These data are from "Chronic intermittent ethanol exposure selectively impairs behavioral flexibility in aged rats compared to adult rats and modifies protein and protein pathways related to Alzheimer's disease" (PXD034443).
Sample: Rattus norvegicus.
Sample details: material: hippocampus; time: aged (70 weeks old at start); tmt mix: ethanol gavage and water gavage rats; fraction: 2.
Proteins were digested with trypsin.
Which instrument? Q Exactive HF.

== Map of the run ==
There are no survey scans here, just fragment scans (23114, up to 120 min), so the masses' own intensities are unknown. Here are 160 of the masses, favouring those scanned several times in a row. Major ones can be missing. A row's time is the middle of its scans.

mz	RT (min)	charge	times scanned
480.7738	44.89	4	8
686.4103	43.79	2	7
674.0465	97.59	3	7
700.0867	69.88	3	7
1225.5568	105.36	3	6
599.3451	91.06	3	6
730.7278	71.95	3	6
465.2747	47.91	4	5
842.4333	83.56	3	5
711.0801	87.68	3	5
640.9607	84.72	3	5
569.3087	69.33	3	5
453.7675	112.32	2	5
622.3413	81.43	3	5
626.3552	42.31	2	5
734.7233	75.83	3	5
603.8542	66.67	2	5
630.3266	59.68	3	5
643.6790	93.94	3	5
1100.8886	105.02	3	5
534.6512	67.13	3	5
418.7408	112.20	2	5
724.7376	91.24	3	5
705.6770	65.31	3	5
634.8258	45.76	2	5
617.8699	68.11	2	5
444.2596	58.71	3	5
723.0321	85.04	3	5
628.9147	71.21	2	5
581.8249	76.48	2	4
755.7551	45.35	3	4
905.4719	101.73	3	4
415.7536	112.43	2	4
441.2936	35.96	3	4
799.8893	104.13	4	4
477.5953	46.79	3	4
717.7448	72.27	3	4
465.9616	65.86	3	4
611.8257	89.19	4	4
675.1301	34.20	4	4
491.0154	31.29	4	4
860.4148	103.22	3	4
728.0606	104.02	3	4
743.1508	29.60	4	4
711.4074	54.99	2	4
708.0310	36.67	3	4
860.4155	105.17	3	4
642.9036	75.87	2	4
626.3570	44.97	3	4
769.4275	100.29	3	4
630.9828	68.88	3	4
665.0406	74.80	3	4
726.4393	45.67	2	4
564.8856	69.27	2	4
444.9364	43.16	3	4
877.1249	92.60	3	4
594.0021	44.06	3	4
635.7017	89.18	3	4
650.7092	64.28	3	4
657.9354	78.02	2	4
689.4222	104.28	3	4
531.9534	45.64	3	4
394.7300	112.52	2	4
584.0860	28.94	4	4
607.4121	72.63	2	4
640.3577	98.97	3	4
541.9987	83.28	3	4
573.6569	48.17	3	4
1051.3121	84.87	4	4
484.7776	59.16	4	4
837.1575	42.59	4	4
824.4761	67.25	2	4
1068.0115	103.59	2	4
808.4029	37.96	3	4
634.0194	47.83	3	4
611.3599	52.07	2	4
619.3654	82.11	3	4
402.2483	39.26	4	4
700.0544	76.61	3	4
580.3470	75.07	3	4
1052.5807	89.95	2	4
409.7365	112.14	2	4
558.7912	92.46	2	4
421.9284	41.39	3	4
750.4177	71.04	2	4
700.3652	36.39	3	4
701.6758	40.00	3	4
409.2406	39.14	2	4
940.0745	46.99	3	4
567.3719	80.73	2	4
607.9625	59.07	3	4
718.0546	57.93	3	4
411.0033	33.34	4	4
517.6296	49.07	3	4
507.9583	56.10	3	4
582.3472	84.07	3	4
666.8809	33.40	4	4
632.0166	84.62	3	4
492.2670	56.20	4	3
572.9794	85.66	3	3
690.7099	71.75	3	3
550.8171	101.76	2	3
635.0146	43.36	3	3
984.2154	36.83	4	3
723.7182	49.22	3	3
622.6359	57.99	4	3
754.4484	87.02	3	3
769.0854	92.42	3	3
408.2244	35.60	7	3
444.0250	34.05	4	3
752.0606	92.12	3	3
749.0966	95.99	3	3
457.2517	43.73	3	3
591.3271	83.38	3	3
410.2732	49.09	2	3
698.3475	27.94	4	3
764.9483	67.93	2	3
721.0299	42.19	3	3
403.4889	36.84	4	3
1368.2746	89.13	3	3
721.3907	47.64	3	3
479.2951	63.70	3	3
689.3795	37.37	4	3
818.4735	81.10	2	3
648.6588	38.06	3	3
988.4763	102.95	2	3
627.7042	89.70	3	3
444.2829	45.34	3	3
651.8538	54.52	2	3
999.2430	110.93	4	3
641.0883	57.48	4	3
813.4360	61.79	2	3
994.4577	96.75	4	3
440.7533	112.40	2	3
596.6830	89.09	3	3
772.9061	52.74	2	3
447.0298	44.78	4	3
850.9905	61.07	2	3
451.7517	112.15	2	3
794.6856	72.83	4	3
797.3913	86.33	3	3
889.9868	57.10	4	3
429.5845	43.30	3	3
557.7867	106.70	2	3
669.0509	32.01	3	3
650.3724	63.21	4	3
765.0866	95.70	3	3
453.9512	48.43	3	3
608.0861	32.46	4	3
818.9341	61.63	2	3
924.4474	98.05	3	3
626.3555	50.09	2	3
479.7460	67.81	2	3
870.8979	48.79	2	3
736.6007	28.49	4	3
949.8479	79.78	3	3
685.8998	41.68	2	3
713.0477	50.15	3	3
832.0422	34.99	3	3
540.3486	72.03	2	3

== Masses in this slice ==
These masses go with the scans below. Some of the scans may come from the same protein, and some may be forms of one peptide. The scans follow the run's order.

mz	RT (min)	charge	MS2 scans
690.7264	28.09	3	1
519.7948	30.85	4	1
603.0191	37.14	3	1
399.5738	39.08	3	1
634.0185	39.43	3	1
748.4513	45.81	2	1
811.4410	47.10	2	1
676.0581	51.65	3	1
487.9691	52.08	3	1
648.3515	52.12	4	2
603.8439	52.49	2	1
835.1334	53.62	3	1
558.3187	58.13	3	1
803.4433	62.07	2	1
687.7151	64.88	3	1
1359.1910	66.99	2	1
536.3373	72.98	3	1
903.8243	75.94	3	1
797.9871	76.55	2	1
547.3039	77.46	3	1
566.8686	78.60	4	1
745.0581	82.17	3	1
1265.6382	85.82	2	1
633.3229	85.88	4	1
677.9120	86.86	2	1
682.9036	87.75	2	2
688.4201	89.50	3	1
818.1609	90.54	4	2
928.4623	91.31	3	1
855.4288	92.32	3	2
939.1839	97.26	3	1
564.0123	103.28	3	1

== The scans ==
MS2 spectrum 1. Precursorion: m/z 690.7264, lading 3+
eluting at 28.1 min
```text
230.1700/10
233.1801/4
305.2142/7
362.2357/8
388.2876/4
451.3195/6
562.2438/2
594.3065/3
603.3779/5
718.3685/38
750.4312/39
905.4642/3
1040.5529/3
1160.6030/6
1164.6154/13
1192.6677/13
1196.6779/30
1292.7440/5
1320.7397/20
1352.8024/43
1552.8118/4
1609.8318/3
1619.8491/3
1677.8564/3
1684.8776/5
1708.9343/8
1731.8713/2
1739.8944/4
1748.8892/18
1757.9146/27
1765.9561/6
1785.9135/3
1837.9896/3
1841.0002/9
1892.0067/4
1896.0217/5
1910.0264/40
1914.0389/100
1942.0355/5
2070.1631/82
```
Potential peptides:
- (+304.21)-GPSGDP(+15.99)GK(+304.21)P(+15.99)GEK(+304.21) (40%)
- something else (60%)
Source protein: Collagen alpha-2(I) chain (Col1a2, P02466), if the peptide is right
Labelled peaks:
tag ion: 305.2142
b1: 362.2357
y1: 451.3195
int P(+15.99)GK(+304.21): 603.3779
b5: 718.3685
y4: 750.4312
a8: 1292.7440
b8: 1320.7397
y7: 1352.8024
b11: 1619.8491
y11: 1708.9343
prec: 2070.1631

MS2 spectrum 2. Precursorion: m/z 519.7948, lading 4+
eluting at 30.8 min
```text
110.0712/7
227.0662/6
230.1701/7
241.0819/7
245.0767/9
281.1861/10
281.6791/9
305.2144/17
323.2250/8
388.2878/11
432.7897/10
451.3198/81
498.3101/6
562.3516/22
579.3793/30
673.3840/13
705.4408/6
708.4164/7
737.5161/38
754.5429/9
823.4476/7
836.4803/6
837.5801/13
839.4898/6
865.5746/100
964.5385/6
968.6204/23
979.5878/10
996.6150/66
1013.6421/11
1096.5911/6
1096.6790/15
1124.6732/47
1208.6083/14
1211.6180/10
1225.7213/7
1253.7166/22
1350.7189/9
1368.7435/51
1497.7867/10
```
Potential peptides:
- (+304.21)-K(+304.21)QMQEDEQK(+304.21) (99%)
Source protein: Paralemmin-1 (Palm, Q920Q0)
Labelled peaks:
int ED-H2O: 227.0662
int ED: 245.0767
y2-NH3²⁺: 281.6791
tag ion: 305.2144
y1: 451.3198
y2-NH3: 562.3516
y2: 579.3793
y3: 708.4164
b1: 737.5161
y4: 823.4476
a2: 837.5801
b2: 865.5746
a3: 968.6204
b3-NH3: 979.5878
b3: 996.6150
a4: 1096.6790
b4: 1124.6732
a5: 1225.7213
b5: 1253.7166
b6: 1368.7435
b7: 1497.7867

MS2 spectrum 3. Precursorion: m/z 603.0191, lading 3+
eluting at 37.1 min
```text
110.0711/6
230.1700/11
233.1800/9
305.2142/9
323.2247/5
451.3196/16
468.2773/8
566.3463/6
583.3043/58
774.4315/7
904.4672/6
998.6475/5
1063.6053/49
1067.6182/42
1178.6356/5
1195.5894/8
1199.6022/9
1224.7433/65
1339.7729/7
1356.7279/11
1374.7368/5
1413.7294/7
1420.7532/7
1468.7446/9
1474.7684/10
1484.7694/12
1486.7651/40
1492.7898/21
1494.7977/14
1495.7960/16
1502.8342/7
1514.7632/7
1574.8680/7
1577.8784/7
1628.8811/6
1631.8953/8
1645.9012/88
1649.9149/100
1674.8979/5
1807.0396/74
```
Potential peptides:
- (+304.21)-YDPEK(+304.21)DK(+304.21) (99%)
Source protein: Shisa family member 6 (Shisa6, A0A8I6AEE6)
Labelled peaks:
tag ion: 305.2142
y1: 451.3196
b1: 468.2773
y2: 566.3463
b2: 583.3043
int DPEK(+304.21): 774.4315
y3: 998.6475
y5: 1224.7433
y6: 1339.7729
b6: 1356.7279
prec: 1807.0396

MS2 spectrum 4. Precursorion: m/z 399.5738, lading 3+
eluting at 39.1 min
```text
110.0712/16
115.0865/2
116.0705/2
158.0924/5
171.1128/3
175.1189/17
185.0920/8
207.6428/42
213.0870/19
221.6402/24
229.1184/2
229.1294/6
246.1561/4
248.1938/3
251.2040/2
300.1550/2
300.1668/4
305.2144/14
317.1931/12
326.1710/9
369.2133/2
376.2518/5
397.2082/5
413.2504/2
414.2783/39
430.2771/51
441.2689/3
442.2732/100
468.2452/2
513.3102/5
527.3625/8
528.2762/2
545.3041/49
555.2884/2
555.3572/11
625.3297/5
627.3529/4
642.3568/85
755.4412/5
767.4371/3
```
Potential peptides:
- (+304.21)-HLPDLAAR (99%)
Source protein: Shisa family member 6 (Shisa6, A0A8I6AEE6)
Labelled peaks:
imm. H: 110.0712
y1-NH3: 158.0924
y1: 175.1189
int PD-CO: 185.0920
int PD: 213.0870
b1²⁺: 221.6402
int DL: 229.1184
y2-NH3: 229.1294
y2: 246.1561
int DLA: 300.1550
y3-NH3: 300.1668
tag ion: 305.2144
y3: 317.1931
int LPD: 326.1710
int PDLA: 397.2082
y4-NH3: 413.2504
a1: 414.2783
y4: 430.2771
b1: 442.2732
int PDLAA: 468.2452
a2: 527.3625
y5-NH3: 528.2762
y5: 545.3041
b2: 555.3572
y6-NH3: 625.3297
y6: 642.3568
y7: 755.4412
b4: 767.4371

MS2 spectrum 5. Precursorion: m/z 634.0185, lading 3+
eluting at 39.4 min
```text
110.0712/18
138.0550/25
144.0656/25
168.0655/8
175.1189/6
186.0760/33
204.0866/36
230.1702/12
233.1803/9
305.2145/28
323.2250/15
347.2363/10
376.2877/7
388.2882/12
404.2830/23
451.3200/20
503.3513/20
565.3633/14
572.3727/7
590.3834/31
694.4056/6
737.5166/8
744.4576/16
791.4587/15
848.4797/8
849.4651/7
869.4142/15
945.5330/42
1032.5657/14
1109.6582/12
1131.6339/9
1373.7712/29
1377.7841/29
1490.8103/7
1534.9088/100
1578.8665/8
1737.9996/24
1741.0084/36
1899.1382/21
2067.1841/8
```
Potential peptides:
- (+304.21)-VVS(+365.13)PGPENK(+304.21) (90%)
Source protein: Shisa family member 6 (Shisa6, A0A8I6AEE6)
Labelled peaks:
HexNAc fragment oxonium: 138.0550
HexNAc fragment oxonium: 144.0656
HexNAc-2H2O oxonium: 168.0655
HexNAc-H2O oxonium: 186.0760
HexNAc oxonium: 204.0866
tag ion: 305.2145
a1: 376.2877
b1: 404.2830
y1: 451.3200
b2: 503.3513
y2: 565.3633
b3-H2O: 572.3727
b3: 590.3834
y3: 694.4056
b5: 744.4576
y4: 791.4587
y5: 848.4797
y6: 945.5330
y7: 1032.5657
y8: 1131.6339
Y0: 1534.9088
Y1: 1737.9996

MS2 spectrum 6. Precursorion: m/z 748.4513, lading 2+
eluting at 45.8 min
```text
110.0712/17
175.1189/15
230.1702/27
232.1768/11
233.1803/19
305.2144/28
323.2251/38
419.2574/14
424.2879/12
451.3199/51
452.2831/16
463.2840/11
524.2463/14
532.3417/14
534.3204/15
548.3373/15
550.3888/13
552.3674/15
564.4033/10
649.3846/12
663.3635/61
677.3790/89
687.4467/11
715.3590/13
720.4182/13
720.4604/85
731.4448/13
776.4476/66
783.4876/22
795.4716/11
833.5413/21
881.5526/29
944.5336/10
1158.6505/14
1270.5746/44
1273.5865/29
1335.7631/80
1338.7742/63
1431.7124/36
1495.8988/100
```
Potential peptides:
- (+304.21)-SAAELPATK(+304.21) (99%)
Source protein: Paralemmin-1 (Palm, Q920Q0)
Labelled peaks:
tag ion: 305.2144
y1: 451.3199
b2: 463.2840
b3: 534.3204
y2: 552.3674
b4: 663.3635
y4: 720.4604
b5: 776.4476
y5: 833.5413
b7: 944.5336
prec: 1495.8988

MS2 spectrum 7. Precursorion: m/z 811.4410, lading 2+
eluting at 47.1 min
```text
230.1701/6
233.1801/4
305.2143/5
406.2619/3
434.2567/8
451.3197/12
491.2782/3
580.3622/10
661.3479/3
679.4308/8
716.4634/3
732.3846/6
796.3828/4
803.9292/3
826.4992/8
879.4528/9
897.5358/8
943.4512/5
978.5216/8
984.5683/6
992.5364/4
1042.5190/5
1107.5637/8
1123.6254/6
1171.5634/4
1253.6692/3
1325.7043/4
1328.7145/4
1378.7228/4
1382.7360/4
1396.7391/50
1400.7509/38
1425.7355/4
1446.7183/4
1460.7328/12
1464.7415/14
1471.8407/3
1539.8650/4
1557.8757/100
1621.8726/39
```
Potential peptides:
- (+304.21)-EGM(+15.99)SAFVEK(+304.21) (99%)
Source protein: Enoyl-CoA hydratase, mitochondrial (Echs1, P14604)
Labelled peaks:
tag ion: 305.2143
a1: 406.2619
b1: 434.2567
y1: 451.3197
b2: 491.2782
y2: 580.3622
b4-CH4SO: 661.3479
y3: 679.4308
b5-CH4SO: 732.3846
b5: 796.3828
y4: 826.4992
b6-CH4SO: 879.4528
y5: 897.5358
b6: 943.4512
b7-CH4SO: 978.5216
y6: 984.5683
b7: 1042.5190
b8-CH4SO: 1107.5637
b8: 1171.5634
prec: 1621.8726

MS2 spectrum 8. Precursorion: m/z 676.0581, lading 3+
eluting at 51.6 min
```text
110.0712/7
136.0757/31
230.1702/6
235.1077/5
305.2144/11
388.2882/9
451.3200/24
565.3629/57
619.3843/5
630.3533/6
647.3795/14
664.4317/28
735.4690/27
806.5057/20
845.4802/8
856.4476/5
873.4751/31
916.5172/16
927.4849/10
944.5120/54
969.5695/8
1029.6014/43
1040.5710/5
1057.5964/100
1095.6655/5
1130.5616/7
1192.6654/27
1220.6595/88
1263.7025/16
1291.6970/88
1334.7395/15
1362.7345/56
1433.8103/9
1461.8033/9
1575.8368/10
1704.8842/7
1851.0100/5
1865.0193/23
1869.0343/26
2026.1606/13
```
Potential peptides:
- (+304.21)-RGEPEALYAAVNK(+304.21) (99%)
Source protein: Intersectin 2 (Itsn2, A0A8I6A8K6)
Labelled peaks:
imm. Y: 136.0757
int YA: 235.1077
tag ion: 305.2144
y1: 451.3200
y2: 565.3629
a3: 619.3843
b3-NH3: 630.3533
b3: 647.3795
y3: 664.4317
y4: 735.4690
y5: 806.5057
a5: 845.4802
b5-NH3: 856.4476
b5: 873.4751
a6: 916.5172
b6-NH3: 927.4849
b6: 944.5120
y6: 969.5695
a7: 1029.6014
b7-NH3: 1040.5710
b7: 1057.5964
a8: 1192.6654
b8: 1220.6595
a9: 1263.7025
b9: 1291.6970
a10: 1334.7395
b10: 1362.7345
a11: 1433.8103
b11: 1461.8033
b12: 1575.8368
prec: 2026.1606

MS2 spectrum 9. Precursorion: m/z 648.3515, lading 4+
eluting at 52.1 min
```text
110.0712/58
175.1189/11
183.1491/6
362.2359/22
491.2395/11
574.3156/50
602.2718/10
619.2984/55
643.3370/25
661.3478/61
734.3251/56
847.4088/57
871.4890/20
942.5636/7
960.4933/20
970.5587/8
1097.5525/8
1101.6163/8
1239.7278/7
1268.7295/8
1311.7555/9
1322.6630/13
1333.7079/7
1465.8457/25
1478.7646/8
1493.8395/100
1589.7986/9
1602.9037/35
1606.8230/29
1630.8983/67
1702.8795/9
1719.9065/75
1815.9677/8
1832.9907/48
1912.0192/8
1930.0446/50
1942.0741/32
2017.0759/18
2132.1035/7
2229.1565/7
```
Potential peptides:
- (+304.21)-GPDSPLLQRPQHLIDQGQMR (99%)
Source protein: ARFGEF family member 3 (Arfgef3, A0A8I5ZMK5)
Labelled peaks:
imm. H: 110.0712
y1: 175.1189
b1: 362.2359
y4: 491.2395
b3: 574.3156
y5-NH3: 602.2718
y5: 619.2984
b4-H2O: 643.3370
b4: 661.3478
y6: 734.3251
y7: 847.4088
b6: 871.4890
y8: 960.4933
y9: 1097.5525
b9: 1268.7295
y11: 1322.6630
a11: 1465.8457
y12: 1478.7646
b11: 1493.8395
y13-NH3: 1589.7986
a12: 1602.9037
y13: 1606.8230
b12: 1630.8983
y14-NH3: 1702.8795
y14: 1719.9065
y15-NH3: 1815.9677
y15: 1832.9907
y16-H2O: 1912.0192
y16: 1930.0446
y17: 2017.0759
y18: 2132.1035
y19: 2229.1565

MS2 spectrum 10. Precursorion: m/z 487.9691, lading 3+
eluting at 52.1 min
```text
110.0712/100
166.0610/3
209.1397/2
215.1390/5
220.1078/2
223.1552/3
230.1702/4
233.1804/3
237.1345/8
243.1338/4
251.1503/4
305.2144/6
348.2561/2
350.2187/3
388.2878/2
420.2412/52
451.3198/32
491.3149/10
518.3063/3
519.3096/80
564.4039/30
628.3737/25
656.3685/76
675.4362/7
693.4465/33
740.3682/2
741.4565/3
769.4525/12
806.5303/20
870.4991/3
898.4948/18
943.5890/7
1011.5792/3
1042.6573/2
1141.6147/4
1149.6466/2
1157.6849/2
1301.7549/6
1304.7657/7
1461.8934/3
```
Potential peptides:
- (+304.21)-DVHLELK(+304.21) (99%)
Source protein: Pantothenate kinase 2 (Pank2, F1LT70)
Labelled peaks:
imm. H: 110.0712
int VH-CO: 209.1397
int LE-CO: 215.1390
int HL-CO: 223.1552
int VH: 237.1345
int LE: 243.1338
int HL: 251.1503
tag ion: 305.2144
int VHL: 350.2187
b1: 420.2412
y1: 451.3198
a2: 491.3149
b2: 519.3096
y2: 564.4039
a3: 628.3737
b3: 656.3685
y3-H2O: 675.4362
y3: 693.4465
a4: 741.4565
b4: 769.4525
y4: 806.5303
a5: 870.4991
b5: 898.4948
y5: 943.5890
b6: 1011.5792
y6: 1042.6573
prec: 1461.8934

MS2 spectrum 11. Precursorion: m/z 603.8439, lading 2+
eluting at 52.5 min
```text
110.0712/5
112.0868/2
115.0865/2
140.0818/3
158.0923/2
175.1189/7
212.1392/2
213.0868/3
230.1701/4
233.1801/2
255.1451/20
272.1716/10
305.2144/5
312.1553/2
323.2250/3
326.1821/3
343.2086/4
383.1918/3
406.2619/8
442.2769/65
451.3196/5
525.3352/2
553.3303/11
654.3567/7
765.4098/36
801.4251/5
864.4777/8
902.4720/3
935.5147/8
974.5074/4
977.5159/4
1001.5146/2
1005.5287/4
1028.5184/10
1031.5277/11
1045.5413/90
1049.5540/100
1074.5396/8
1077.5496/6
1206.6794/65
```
Potential peptides:
- (+304.21)-TFPDVAPR (99%)
Source protein: Nischarin (Nisch, Q4G017)
Labelled peaks:
imm. R-NH3: 112.0868
y1-NH3: 158.0923
y1: 175.1189
y2-NH3: 255.1451
y2: 272.1716
tag ion: 305.2144
int PDV: 312.1553
y3-NH3: 326.1821
y3: 343.2086
int PDVA: 383.1918
b1: 406.2619
y4: 442.2769
a2: 525.3352
b2: 553.3303
y6: 654.3567
b4: 765.4098
y7: 801.4251
b5: 864.4777
b6: 935.5147
prec: 1206.6794

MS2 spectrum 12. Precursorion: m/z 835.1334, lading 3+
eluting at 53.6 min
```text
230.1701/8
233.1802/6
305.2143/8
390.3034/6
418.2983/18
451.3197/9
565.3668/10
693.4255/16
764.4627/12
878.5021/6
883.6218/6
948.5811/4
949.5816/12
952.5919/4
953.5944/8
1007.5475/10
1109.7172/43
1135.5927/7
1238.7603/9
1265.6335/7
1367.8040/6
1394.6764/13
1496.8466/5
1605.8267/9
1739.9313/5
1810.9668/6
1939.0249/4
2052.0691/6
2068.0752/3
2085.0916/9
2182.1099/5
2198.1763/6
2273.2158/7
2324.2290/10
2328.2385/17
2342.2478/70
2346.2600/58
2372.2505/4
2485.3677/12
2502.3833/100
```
Potential peptides:
- (+304.21)-LFQANEEEEPEK(+304.21)K(+304.21) (99%)
Source protein: Neuron navigator 1 (Nav1, D4A5I4)
Labelled peaks:
tag ion: 305.2143
a1: 390.3034
b1: 418.2983
y1: 451.3197
b2: 565.3668
b3: 693.4255
b4: 764.4627
b5: 878.5021
y2: 883.6218
b6: 1007.5475
y4: 1109.7172
y5: 1238.7603
b8: 1265.6335
y6: 1367.8040
b9: 1394.6764
y7: 1496.8466
y9: 1739.9313
y10: 1810.9668
y11: 1939.0249
y12-H2O: 2068.0752

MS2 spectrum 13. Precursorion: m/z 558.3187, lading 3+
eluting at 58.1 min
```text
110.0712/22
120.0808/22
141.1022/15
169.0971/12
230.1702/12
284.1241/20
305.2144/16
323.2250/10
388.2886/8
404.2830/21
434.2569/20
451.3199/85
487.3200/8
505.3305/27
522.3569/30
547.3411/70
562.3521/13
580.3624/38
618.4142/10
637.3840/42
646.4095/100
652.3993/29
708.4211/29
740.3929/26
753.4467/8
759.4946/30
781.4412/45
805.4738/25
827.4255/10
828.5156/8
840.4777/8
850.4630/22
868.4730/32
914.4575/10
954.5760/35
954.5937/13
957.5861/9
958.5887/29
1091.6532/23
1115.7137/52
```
Potential peptides:
- (+304.21)-ELVLSSC(+57.02)EK(+304.21) (99%)
Source protein: BRCA2 and CDKN1A interacting protein (Bccip, D3ZB65)
Labelled peaks:
tag ion: 305.2144
b1: 434.2569
y1: 451.3199
b2: 547.3411
y2-H2O: 562.3521
y2: 580.3624
a3: 618.4142
b3: 646.4095
y3: 740.3929
b4: 759.4946
y4: 827.4255
b5-H2O: 828.5156
y5: 914.4575

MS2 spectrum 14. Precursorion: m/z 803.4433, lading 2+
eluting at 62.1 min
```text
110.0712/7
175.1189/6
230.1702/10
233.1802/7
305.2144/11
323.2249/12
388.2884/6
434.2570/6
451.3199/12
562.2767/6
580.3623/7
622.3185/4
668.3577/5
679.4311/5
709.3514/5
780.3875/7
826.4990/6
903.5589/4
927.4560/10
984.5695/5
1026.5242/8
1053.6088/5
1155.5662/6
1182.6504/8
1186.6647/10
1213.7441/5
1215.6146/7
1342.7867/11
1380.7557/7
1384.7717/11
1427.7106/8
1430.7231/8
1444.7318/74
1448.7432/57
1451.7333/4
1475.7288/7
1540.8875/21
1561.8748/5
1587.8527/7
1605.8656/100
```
Compared with scan 7, the neutral mass is about 16.00 Da lighter. Recurring here: that scan's b1, y1, y2, y3, y4 and y6. Moved by the same mass: scan 7's b5 to 780.3875, b6 to 927.4560, b7 to 1026.5242, b8 to 1155.5662.
Potential peptides:
- (+304.21)-EGMSAFVEK(+304.21) (99%)
Source protein: Enoyl-CoA hydratase, mitochondrial (Echs1, P14604)
Labelled peaks:
tag ion: 305.2144
b1: 434.2570
y1: 451.3199
y2: 580.3623
b3: 622.3185
y3: 679.4311
b4: 709.3514
b5: 780.3875
y4: 826.4990
b6: 927.4560
y6: 984.5695
b7: 1026.5242
b8: 1155.5662

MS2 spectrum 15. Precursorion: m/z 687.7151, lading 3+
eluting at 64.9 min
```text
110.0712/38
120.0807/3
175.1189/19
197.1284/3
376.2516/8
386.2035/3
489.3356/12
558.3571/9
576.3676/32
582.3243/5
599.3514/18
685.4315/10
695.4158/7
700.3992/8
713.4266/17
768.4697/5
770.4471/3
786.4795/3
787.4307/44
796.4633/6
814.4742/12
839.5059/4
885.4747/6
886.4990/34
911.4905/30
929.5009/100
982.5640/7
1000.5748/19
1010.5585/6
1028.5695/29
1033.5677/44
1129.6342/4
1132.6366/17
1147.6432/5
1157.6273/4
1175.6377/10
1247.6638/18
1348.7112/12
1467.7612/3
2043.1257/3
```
Potential peptides:
- (+304.21)-AISHTDVFVSTPVLDR (99%)
Source protein: Shisa family member 6 (Shisa6, A0A8I6AEE6)
Labelled peaks:
imm. H: 110.0712
imm. F: 120.0807
y1: 175.1189
int PV: 197.1284
b1: 376.2516
y3-NH3: 386.2035
b2: 489.3356
b3-H2O: 558.3571
b3: 576.3676
y5-NH3: 582.3243
y5: 599.3514
a4: 685.4315
b4-H2O: 695.4158
y6: 700.3992
b4: 713.4266
a5: 786.4795
y7: 787.4307
b5-H2O: 796.4633
b5: 814.4742
y8: 886.4990
b6-H2O: 911.4905
b6: 929.5009
a7: 1000.5748
b7-H2O: 1010.5585
b7: 1028.5695
y9: 1033.5677
y10: 1132.6366
a8: 1147.6432
b8-H2O: 1157.6273
b8: 1175.6377
y11: 1247.6638
y12: 1348.7112
y13-H2O: 1467.7612

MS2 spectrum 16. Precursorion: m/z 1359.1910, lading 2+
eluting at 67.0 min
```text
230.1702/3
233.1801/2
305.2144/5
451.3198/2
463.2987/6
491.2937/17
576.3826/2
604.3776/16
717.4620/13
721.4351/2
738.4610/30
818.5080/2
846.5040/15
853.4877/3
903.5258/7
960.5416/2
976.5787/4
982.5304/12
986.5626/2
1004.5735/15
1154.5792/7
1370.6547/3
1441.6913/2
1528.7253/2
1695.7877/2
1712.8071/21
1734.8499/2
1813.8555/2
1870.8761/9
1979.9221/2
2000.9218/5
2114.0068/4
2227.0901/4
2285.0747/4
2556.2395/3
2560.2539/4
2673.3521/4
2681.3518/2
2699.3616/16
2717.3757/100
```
Potential peptides:
- (+304.21)-WLLEGTPSSASEGDEDMRK(+304.21) isolated at M+1 (99%)
Source protein: Paralemmin-1 (Palm, Q920Q0)
Labelled peaks:
tag ion: 305.2144
y1: 451.3198
a1: 463.2987
b1: 491.2937
a2: 576.3826
b2: 604.3776
b3: 717.4620
y3-NH3: 721.4351
y3: 738.4610
a4: 818.5080
b4: 846.5040
y4: 853.4877
b5: 903.5258
a6: 976.5787
y5: 982.5304
b6-H2O: 986.5626
b6: 1004.5735
y7: 1154.5792
y9: 1370.6547
y10: 1441.6913
y11: 1528.7253
y13-NH3: 1695.7877
y13: 1712.8071
b14: 1734.8499
y14: 1813.8555
y15: 1870.8761

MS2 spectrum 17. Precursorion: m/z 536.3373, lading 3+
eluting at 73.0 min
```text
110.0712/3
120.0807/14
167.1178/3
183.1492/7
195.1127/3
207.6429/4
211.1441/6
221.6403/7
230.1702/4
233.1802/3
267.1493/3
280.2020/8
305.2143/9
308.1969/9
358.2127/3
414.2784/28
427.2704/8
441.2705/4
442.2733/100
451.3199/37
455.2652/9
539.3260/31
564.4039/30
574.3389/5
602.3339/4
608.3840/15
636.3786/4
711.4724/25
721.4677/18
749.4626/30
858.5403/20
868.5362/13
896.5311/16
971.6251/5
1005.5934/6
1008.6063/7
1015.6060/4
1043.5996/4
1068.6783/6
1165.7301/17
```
Potential peptides:
- (+304.21)-HPPLFFLK(+304.21) (99%)
Source protein: ATP-binding cassette, subfamily A (ABC1), member 8a (Abca8a, D3ZCF8)
Labelled peaks:
imm. H: 110.0712
imm. F: 120.0807
int PP-CO: 167.1178
int PL-CO: 183.1492
int PP: 195.1127
int PL: 211.1441
b1²⁺: 221.6403
tag ion: 305.2143
int PPL: 308.1969
int PLF: 358.2127
a1: 414.2784
b1: 442.2733
y1: 451.3199
int PPLF: 455.2652
b2: 539.3260
y2: 564.4039
int PPLFF: 602.3339
a3: 608.3840
b3: 636.3786
y3: 711.4724
a4: 721.4677
b4: 749.4626
y4: 858.5403
a5: 868.5362
b5: 896.5311
y5: 971.6251
a6: 1015.6060
b6: 1043.5996
y6: 1068.6783
y7: 1165.7301

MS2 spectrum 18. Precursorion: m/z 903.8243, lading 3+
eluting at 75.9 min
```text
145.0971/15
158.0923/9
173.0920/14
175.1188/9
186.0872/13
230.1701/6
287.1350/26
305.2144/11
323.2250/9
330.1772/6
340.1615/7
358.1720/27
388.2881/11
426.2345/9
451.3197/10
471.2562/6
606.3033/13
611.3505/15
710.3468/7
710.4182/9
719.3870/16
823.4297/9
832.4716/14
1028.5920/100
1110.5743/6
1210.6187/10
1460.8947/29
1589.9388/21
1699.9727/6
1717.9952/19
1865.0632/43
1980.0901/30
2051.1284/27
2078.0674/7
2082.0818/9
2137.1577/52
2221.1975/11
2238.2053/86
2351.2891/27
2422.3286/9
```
Potential peptides:
- TANALTSADFQEK(+304.21)PVIIASC(+57.02)LR (99%)
Source protein: ATP-binding cassette, subfamily A (ABC1), member 8a (Abca8a, D3ZCF8)
Labelled peaks:
a2: 145.0971
y1-NH3: 158.0923
b2: 173.0920
y1: 175.1188
int AN: 186.0872
b3: 287.1350
tag ion: 305.2144
a4: 330.1772
b4-H2O: 340.1615
b4: 358.1720
b5: 471.2562
y5: 606.3033
y6: 719.3870
y7: 832.4716
y9: 1028.5920
y10: 1460.8947
y11: 1589.9388
y12-H2O: 1699.9727
y12: 1717.9952
y13: 1865.0632
y14: 1980.0901
y15: 2051.1284
y17-H2O: 2221.1975

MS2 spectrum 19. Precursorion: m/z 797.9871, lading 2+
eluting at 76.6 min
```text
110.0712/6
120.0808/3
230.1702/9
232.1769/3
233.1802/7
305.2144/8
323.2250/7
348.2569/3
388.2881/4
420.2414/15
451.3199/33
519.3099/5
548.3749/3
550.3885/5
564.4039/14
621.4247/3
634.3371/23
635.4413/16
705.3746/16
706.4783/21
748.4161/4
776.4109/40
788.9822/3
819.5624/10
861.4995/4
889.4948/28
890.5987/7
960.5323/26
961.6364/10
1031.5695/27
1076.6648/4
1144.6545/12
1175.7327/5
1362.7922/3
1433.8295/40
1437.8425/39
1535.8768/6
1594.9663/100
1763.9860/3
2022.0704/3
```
Potential peptides:
- (+304.21)-DVN(+0.98)AAIAAIK(+304.21) (99%)
Source protein: Tubulin alpha-4A chain (Tuba4a, Q5XIF6)
Labelled peaks:
tag ion: 305.2144
b1: 420.2414
y1: 451.3199
b2: 519.3099
y2: 564.4039
b3: 634.3371
y3: 635.4413
b4: 705.3746
y4: 706.4783
a5: 748.4161
b5: 776.4109
prec-H2O²⁺: 788.9822
y5: 819.5624
a6: 861.4995
b6: 889.4948
y6: 890.5987
b7: 960.5323
y7: 961.6364
b8: 1031.5695
y8: 1076.6648
b9: 1144.6545
y9: 1175.7327
prec: 1594.9663

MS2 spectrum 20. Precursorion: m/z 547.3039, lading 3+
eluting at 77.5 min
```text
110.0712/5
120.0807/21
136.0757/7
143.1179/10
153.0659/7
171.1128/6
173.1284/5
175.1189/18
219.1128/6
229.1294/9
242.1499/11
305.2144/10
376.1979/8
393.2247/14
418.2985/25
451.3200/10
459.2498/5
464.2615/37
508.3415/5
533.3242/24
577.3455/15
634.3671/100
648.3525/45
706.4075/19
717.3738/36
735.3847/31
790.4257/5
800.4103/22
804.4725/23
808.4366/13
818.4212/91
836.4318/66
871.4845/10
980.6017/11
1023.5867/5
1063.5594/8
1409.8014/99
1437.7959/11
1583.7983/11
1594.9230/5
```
Potential peptides:
- (+304.21)-LDDSTVAGIAFAR (99%)
Source protein: ARFGEF family member 3 (Arfgef3, A0A8I5ZMK5)
Labelled peaks:
imm. F: 120.0807
int VA-CO: 143.1179
int VA: 171.1128
y1: 175.1189
int AF: 219.1128
y2-NH3: 229.1294
int AGI: 242.1499
tag ion: 305.2144
y3-NH3: 376.1979
y3: 393.2247
b1: 418.2985
y4: 464.2615
b2: 533.3242
y5: 577.3455
y6: 634.3671
b3: 648.3525
b4-H2O: 717.3738
b4: 735.3847
y8: 804.4725
a5: 808.4366
b5-H2O: 818.4212
b5: 836.4318
b8: 1063.5594

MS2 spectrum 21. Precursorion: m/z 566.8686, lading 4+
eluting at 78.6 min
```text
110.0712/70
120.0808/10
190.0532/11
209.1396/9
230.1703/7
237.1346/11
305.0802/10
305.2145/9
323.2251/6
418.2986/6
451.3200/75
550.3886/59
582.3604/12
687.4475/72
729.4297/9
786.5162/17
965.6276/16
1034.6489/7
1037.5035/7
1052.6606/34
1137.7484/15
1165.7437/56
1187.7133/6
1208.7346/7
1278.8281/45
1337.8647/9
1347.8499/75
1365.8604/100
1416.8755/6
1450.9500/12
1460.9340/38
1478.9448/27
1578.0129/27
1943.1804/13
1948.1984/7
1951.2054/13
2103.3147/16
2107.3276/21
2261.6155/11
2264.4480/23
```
Potential peptides:
- (+304.21)-LK(+304.21)DSILSIVHVK(+304.21) (99%)
Source protein: C-Jun-amino-terminal kinase-interacting protein 4 (Spag9, A0A0G2K6E8)
Labelled peaks:
imm. H: 110.0712
int VH-CO: 209.1396
int VH: 237.1346
tag ion: 305.2145
b1: 418.2986
y1: 451.3200
y2: 550.3886
y3: 687.4475
y4: 786.5162
b3: 965.6276
b4-H2O: 1034.6489
b4: 1052.6606
a5: 1137.7484
b5: 1165.7437
b6: 1278.8281
a7: 1337.8647
b7-H2O: 1347.8499
b7: 1365.8604
a8: 1450.9500
b8-H2O: 1460.9340
b8: 1478.9448
b9: 1578.0129
prec: 2264.4480

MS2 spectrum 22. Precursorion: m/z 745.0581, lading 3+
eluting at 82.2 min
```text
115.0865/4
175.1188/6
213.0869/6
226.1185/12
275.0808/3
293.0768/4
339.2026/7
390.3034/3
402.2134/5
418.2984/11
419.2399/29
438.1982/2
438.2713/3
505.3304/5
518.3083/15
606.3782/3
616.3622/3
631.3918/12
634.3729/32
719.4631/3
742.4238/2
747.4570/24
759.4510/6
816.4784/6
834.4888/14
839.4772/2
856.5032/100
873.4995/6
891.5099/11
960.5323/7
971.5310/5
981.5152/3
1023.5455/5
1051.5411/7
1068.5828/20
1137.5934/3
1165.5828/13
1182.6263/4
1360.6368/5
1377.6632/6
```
Potential peptides:
- (+304.21)-ISELSGC(+57.02)NPDPQIVPFR (99%)
Source protein: L-2-hydroxyglutarate dehydrogenase, mitochondrial (L2hgdh, D3ZVS2)
Labelled peaks:
y1: 175.1188
int PD: 213.0869
int PQ: 226.1185
int C(+57.02)N: 275.0808
int PQI: 339.2026
a1: 390.3034
y3-NH3: 402.2134
b1: 418.2984
y3: 419.2399
int PDPQ: 438.1982
int PQIV: 438.2713
b2: 505.3304
y4: 518.3083
a3: 606.3782
b3-H2O: 616.3622
y5: 631.3918
b3: 634.3729
a4: 719.4631
y6-NH3: 742.4238
b4: 747.4570
y6: 759.4510
b5-H2O: 816.4784
b5: 834.4888
y7-NH3: 839.4772
y7: 856.5032
b6-H2O: 873.4995
b6: 891.5099
y8: 971.5310
a7: 1023.5455
b7: 1051.5411
y9: 1068.5828
a8: 1137.5934
b8: 1165.5828
y10: 1182.6263
b10-NH3: 1360.6368
b10: 1377.6632

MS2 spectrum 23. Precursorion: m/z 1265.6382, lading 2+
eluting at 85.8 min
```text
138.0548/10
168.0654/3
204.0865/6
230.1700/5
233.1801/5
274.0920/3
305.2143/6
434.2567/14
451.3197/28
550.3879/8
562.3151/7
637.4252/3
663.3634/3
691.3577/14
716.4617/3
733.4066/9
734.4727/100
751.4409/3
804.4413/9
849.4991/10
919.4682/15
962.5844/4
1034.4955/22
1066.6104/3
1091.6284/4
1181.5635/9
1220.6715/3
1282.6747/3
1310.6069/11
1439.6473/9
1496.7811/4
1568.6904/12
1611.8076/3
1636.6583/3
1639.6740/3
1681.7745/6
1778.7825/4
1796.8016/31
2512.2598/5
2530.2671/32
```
Potential peptides:
- (+304.21)-EQELDDFEEELDPSVK(+304.21) (99%)
Source protein: ATP-binding cassette, subfamily A (ABC1), member 8a (Abca8a, D3ZCF8)
Labelled peaks:
tag ion: 305.2143
b1: 434.2567
y1: 451.3197
y2: 550.3879
b2: 562.3151
y3: 637.4252
a3: 663.3634
b3: 691.3577
y4-H2O: 716.4617
y4: 734.4727
b4: 804.4413
y5: 849.4991
b5: 919.4682
y6: 962.5844
b6: 1034.4955
y7: 1091.6284
b7: 1181.5635
y8: 1220.6715
b8: 1310.6069
b9: 1439.6473
y10: 1496.7811
b10: 1568.6904
y11: 1611.8076
b11: 1681.7745
b12-H2O: 1778.7825
b12: 1796.8016
prec: 2530.2671

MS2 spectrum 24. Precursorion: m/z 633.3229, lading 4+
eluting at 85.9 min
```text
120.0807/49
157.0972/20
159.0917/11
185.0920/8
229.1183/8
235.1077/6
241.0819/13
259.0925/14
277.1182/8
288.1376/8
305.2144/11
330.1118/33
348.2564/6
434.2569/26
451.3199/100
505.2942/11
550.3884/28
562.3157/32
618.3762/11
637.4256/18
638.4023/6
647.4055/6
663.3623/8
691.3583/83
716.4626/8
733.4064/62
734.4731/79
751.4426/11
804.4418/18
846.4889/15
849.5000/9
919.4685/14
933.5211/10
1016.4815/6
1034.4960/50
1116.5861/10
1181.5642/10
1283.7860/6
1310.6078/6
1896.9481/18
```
The same neutral mass as scan 23, in a different charge state and at about the same time. Shared peaks include scan 23's b6, b7, b8, y1, y2, y3, y4 and y5.
Potential peptides:
- (+304.21)-EQELDDFEEELDPSVK(+304.21) (99%)
Source protein: ATP-binding cassette, subfamily A (ABC1), member 8a (Abca8a, D3ZCF8)
Labelled peaks:
imm. F: 120.0807
int PS-CO: 157.0972
int PS: 185.0920
int LD: 229.1183
int EE-H2O: 241.0819
int EE: 259.0925
int FE: 277.1182
tag ion: 305.2144
b1: 434.2569
y1: 451.3199
y2: 550.3884
b2: 562.3157
y3: 637.4256
a3: 663.3623
b3: 691.3583
y4-H2O: 716.4626
y4: 734.4731
b4: 804.4418
y5: 849.5000
b5: 919.4685
b6-H2O: 1016.4815
b6: 1034.4960
b7: 1181.5642
b8: 1310.6078

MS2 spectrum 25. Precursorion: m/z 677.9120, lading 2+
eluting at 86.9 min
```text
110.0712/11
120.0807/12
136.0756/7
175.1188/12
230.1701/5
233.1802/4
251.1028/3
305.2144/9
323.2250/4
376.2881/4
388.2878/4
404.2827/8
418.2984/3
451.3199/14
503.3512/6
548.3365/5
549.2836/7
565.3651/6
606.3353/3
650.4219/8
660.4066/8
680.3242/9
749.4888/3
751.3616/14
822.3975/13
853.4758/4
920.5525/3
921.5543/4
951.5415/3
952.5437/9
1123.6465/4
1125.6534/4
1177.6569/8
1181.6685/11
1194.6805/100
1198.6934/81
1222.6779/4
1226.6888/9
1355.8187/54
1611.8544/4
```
Potential peptides:
- (+304.21)-VVFVGNFLR (90%)
Source protein: Pantothenate kinase 2 (Pank2, F1LT70)
Labelled peaks:
imm. F: 120.0807
y1: 175.1188
tag ion: 305.2144
a1: 376.2881
b1: 404.2827
b2: 503.3512
y5: 606.3353
b3: 650.4219
b4: 749.4888
b6: 920.5525
y8: 951.5415

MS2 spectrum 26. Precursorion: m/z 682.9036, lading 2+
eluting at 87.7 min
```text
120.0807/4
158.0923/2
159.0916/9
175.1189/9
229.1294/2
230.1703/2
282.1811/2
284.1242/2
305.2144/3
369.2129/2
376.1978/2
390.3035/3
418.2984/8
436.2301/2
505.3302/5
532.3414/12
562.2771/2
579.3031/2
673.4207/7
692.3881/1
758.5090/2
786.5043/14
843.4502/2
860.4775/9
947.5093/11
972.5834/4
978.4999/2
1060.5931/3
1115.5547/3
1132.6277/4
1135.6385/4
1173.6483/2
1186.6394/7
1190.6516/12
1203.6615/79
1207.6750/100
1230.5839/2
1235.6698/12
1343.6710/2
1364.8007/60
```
Potential peptides:
- (+304.21)-LSPALWFAR (99%)
Source protein: Sphingosine 1-phosphate receptor 5 (S1pr5, Q9JKM5)
Labelled peaks:
imm. F: 120.0807
y1-NH3: 158.0923
imm. W: 159.0916
y1: 175.1189
y2-NH3: 229.1294
int PAL: 282.1811
tag ion: 305.2144
int SPAL: 369.2129
y3-NH3: 376.1978
a1: 390.3035
b1: 418.2984
b2: 505.3302
y4-NH3: 562.2771
y4: 579.3031
b4: 673.4207
y5: 692.3881
a5: 758.5090
b5: 786.5043
y7-NH3: 843.4502
y7: 860.4775
y8: 947.5093
b6: 972.5834
prec: 1364.8007

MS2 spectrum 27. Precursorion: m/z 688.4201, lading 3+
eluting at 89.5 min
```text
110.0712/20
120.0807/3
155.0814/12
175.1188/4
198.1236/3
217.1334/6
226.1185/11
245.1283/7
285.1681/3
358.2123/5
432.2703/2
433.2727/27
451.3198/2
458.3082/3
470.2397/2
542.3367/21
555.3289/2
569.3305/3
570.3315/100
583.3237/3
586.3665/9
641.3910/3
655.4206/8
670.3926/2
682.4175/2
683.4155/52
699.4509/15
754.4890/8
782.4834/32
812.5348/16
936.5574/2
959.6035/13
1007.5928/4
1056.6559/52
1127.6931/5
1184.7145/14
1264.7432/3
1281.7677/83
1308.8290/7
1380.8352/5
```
Potential peptides:
- (+304.21)-QHLVPGAPFLLQALVR (99%)
Source protein: Complement C4 (C4, P08649)
Labelled peaks:
imm. H: 110.0712
imm. F: 120.0807
int PG: 155.0814
y1: 175.1188
int PF-CO: 217.1334
int PGA: 226.1185
int PF: 245.1283
int PFL: 358.2123
b1: 433.2727
y4: 458.3082
int PGAPF: 470.2397
a2: 542.3367
b2: 570.3315
int PGAPFL: 583.3237
y5: 586.3665
y12²⁺: 641.3910
a3: 655.4206
int PFLLQA: 670.3926
prec-H2O³⁺: 682.4175
b3: 683.4155
y6: 699.4509
a4: 754.4890
b4: 782.4834
y7: 812.5348
b6: 936.5574
y8: 959.6035
b7: 1007.5928
y9: 1056.6559
y10: 1127.6931
y11: 1184.7145
y12-NH3: 1264.7432
y12: 1281.7677
y13: 1380.8352

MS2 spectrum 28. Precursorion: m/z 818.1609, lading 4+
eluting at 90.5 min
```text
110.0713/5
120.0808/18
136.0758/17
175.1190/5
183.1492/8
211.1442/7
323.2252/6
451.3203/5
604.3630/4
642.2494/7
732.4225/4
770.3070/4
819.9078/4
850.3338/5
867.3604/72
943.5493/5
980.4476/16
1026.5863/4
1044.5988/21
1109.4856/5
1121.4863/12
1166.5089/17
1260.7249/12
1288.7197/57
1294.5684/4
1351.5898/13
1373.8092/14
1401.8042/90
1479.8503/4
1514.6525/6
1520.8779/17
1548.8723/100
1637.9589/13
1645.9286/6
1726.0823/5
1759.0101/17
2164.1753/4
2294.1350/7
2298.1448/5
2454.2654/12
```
Potential peptides: unknown

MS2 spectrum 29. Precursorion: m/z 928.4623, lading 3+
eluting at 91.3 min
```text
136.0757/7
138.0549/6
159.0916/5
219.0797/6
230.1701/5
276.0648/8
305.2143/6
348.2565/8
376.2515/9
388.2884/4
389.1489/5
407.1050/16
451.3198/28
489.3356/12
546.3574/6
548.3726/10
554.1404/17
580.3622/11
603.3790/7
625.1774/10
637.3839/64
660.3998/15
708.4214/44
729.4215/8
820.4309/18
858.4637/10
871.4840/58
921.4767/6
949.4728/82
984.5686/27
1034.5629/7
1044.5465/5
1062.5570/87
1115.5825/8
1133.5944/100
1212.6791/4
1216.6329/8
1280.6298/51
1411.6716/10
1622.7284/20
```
Potential peptides:
- (+304.21)-ALGGGC(+57.02)ELAM(+15.99)MC(+57.02)DIIYAGEK(+304.21) (95%)
- (+304.21)-ALGGGC(+57.02)ELAMM(+15.99)C(+57.02)DIIYAGEK(+304.21) (5%)
Same sequence; the site is what is uncertain.
Source protein: Enoyl-CoA hydratase, mitochondrial (Echs1, P14604)
Labelled peaks (first sequence):
imm. Y: 136.0757
int AM(+15.99): 219.0797
int C(+57.02)D: 276.0648
tag ion: 305.2143
a1: 348.2565
b1: 376.2515
int C(+57.02)DI: 389.1489
int MC(+57.02)D: 407.1050
y1: 451.3198
b2: 489.3356
b3: 546.3574
int M(+15.99)MC(+57.02)D: 554.1404
y2: 580.3622
b4: 603.3790
y3: 637.3839
b5: 660.3998
y4: 708.4214
b6: 820.4309
y5: 871.4840
a7: 921.4767
b7: 949.4728
y6: 984.5686
a8: 1034.5629
b8-H2O: 1044.5465
b8: 1062.5570
b9-H2O: 1115.5825
b9: 1133.5944
y8: 1212.6791
b10-CH4SO: 1216.6329
b10: 1280.6298
b11: 1411.6716
b13-CH4SO: 1622.7284

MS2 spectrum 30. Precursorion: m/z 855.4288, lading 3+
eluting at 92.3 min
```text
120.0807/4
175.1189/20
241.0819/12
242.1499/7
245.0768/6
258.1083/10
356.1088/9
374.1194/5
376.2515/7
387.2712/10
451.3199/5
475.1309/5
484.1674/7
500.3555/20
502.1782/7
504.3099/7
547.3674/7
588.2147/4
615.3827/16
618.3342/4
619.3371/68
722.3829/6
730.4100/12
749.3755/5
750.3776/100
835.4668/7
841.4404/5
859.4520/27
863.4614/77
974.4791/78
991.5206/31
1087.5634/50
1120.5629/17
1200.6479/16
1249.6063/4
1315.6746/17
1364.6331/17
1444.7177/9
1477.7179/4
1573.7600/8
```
Potential peptides:
- (+304.21)-AQDMLQEEDLIDEDDILVR (99%)
Source protein: Complement C4 (C4, P08649)
Labelled peaks:
y1: 175.1189
int LQ: 242.1499
int ED: 245.0768
int QE: 258.1083
int EED-H2O: 356.1088
int EED: 374.1194
b1: 376.2515
y3: 387.2712
int DEDD: 475.1309
y4: 500.3555
int QEED: 502.1782
b2: 504.3099
y5: 615.3827
b3: 619.3371
a4: 722.3829
y6: 730.4100
b4: 750.3776
a5: 835.4668
y7-H2O: 841.4404
y7: 859.4520
b5: 863.4614
y8: 974.4791
b6: 991.5206
y9: 1087.5634
b7: 1120.5629
y10: 1200.6479
b8: 1249.6063
y11: 1315.6746
b9: 1364.6331
y12: 1444.7177
b10: 1477.7179
y13: 1573.7600

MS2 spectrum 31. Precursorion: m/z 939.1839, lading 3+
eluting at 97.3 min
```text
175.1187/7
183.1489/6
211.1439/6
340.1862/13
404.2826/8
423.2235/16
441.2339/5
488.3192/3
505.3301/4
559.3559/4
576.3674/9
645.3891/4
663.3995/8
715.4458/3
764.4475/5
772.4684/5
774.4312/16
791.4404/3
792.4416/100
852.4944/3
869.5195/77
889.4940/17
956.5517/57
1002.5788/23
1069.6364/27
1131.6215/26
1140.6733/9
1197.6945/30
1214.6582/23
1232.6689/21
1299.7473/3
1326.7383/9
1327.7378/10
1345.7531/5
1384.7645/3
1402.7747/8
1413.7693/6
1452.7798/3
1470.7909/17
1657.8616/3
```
Potential peptides:
- (+304.21)-VTASEPLETLGSEGALSPGGVASLLR (99%)
Source protein: Complement C4 (C4, P08649)
Labelled peaks:
y1: 175.1187
int PL-CO: 183.1489
int PL: 211.1439
int EPL: 340.1862
b1: 404.2826
int PLET: 441.2339
y4: 488.3192
b2: 505.3301
y5: 559.3559
b3: 576.3674
b4-H2O: 645.3891
b4: 663.3995
y7: 715.4458
a5: 764.4475
y8: 772.4684
b5-H2O: 774.4312
b5: 792.4416
y9-NH3: 852.4944
y9: 869.5195
b6: 889.4940
y10: 956.5517
b7: 1002.5788
y11: 1069.6364
b8: 1131.6215
y12: 1140.6733
y13: 1197.6945
b9-H2O: 1214.6582
b9: 1232.6689
y14: 1326.7383
b10-H2O: 1327.7378
b10: 1345.7531
b11-H2O: 1384.7645
b11: 1402.7747
y15: 1413.7693
y16-H2O: 1452.7798
y16: 1470.7909
b14-H2O: 1657.8616

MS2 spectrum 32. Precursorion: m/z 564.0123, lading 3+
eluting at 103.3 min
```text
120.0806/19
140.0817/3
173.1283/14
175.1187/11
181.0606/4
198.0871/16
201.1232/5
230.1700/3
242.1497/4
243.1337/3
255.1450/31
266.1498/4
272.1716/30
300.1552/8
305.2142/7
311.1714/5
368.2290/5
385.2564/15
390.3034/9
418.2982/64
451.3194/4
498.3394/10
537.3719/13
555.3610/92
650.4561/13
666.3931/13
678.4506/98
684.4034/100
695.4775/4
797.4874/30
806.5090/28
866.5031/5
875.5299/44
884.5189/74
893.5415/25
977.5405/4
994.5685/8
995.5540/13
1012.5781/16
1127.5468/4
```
Potential peptides:
- (+304.21)-LFIQSLEGLLPR (99%)
Source protein: ARFGEF family member 3 (Arfgef3, A0A8I5ZMK5)
Labelled peaks:
imm. F: 120.0806
int SL-CO: 173.1283
y1: 175.1187
int SL: 201.1232
int IQ: 242.1497
int LE: 243.1337
y2-NH3: 255.1450
y2: 272.1716
int LEG: 300.1552
tag ion: 305.2142
y3-NH3: 368.2290
y3: 385.2564
a1: 390.3034
b1: 418.2982
y4: 498.3394
a2: 537.3719
y5: 555.3610
a3: 650.4561
y6-H2O: 666.3931
b3: 678.4506
y6: 684.4034
y7: 797.4874
b4: 806.5090
y8-H2O: 866.5031
b5-H2O: 875.5299
y8: 884.5189
b5: 893.5415
y9-H2O: 994.5685
y9-NH3: 995.5540
y9: 1012.5781

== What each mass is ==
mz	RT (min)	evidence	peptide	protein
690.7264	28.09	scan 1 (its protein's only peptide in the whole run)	(+304.21)-GPSGDP(+15.99)GK(+304.21)P(+15.99)GEK(+304.21) (only a guess)	Col1a2, if the peptide is right (rests on one peptide)
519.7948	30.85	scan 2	(+304.21)-K(+304.21)QMQEDEQK(+304.21)	Palm
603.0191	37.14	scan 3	(+304.21)-YDPEK(+304.21)DK(+304.21)	Shisa6
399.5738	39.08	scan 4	(+304.21)-HLPDLAAR	Shisa6
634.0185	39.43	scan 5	(+304.21)-VVS(+365.13)PGPENK(+304.21)	Shisa6
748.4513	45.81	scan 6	(+304.21)-SAAELPATK(+304.21)	Palm
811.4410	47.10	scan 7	(+304.21)-EGM(+15.99)SAFVEK(+304.21)	Echs1
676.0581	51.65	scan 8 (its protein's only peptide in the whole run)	(+304.21)-RGEPEALYAAVNK(+304.21)	Itsn2 (rests on one peptide)
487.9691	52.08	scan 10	(+304.21)-DVHLELK(+304.21)	Pank2
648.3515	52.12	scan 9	(+304.21)-GPDSPLLQRPQHLIDQGQMR	Arfgef3
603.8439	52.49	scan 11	(+304.21)-TFPDVAPR	Nisch
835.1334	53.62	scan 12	(+304.21)-LFQANEEEEPEK(+304.21)K(+304.21)	Nav1
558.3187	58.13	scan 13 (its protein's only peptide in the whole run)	(+304.21)-ELVLSSC(+57.02)EK(+304.21)	Bccip (rests on one peptide)
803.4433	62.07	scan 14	(+304.21)-EGMSAFVEK(+304.21)	Echs1
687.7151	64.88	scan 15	(+304.21)-AISHTDVFVSTPVLDR	Shisa6
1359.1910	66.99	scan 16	(+304.21)-WLLEGTPSSASEGDEDMRK(+304.21) isolated at M+1	Palm
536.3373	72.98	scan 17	(+304.21)-HPPLFFLK(+304.21)	Abca8a
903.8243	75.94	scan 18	TANALTSADFQEK(+304.21)PVIIASC(+57.02)LR	Abca8a
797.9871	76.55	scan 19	(+304.21)-DVN(+0.98)AAIAAIK(+304.21)	Tuba4a
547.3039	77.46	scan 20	(+304.21)-LDDSTVAGIAFAR	Arfgef3
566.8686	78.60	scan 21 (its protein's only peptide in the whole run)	(+304.21)-LK(+304.21)DSILSIVHVK(+304.21)	Spag9 (rests on one peptide)
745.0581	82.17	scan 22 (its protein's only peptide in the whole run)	(+304.21)-ISELSGC(+57.02)NPDPQIVPFR	L2hgdh (rests on one peptide)
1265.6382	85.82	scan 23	(+304.21)-EQELDDFEEELDPSVK(+304.21)	Abca8a
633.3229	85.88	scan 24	(+304.21)-EQELDDFEEELDPSVK(+304.21)	Abca8a
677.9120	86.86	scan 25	(+304.21)-VVFVGNFLR	Pank2
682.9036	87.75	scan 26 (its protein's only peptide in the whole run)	(+304.21)-LSPALWFAR	S1pr5 (rests on one peptide)
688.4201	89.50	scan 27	(+304.21)-QHLVPGAPFLLQALVR	C4
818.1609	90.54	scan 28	unassigned	-
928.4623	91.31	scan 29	(+304.21)-ALGGGC(+57.02)ELAM(+15.99)MC(+57.02)DIIYAGEK(+304.21) (site uncertain)	Echs1
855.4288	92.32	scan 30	(+304.21)-AQDMLQEEDLIDEDDILVR	C4
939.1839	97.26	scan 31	(+304.21)-VTASEPLETLGSEGALSPGGVASLLR	C4
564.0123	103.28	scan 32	(+304.21)-LFIQSLEGLLPR	Arfgef3

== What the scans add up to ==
- Scans 2, 6 and 16: 3 peptides of Paralemmin-1 (Palm, Q920Q0). These scans cover residues 54-80 and 345-353 of its 383 residues.
- Scans 3, 4, 5 and 15: 4 peptides of Shisa family member 6 (Shisa6, A0A8I6AEE6). These scans cover residues 160-175, 384-391 and 476-491 of its 553 residues.
- Scans 7, 14 and 29: 2 peptides of Enoyl-CoA hydratase, mitochondrial (Echs1, P14604). These scans cover residues 138-157 and 274-282 of its 290 residues.
- Scans 9, 20 and 32: 3 peptides of ARFGEF family member 3 (Arfgef3, A0A8I5ZMK5). These scans cover residues 671-682, 846-858 and 2052-2071 of its 2171 residues.
- Scans 10 and 25: 2 peptides of Pantothenate kinase 2 (Pank2, F1LT70). These scans cover residues 151-157 and 403-411 of its 456 residues.
- Scans 17, 18, 23 and 24: 3 peptides of ATP-binding cassette, subfamily A (ABC1), member 8a (Abca8a, D3ZCF8). These scans cover residues 438-445, 1268-1289 and 1600-1615 of its 1624 residues.
- Scans 27, 30 and 31: 3 peptides of Complement C4 (C4, P08649). These scans cover residues 374-389, 754-772 and 975-1000 of its 1737 residues.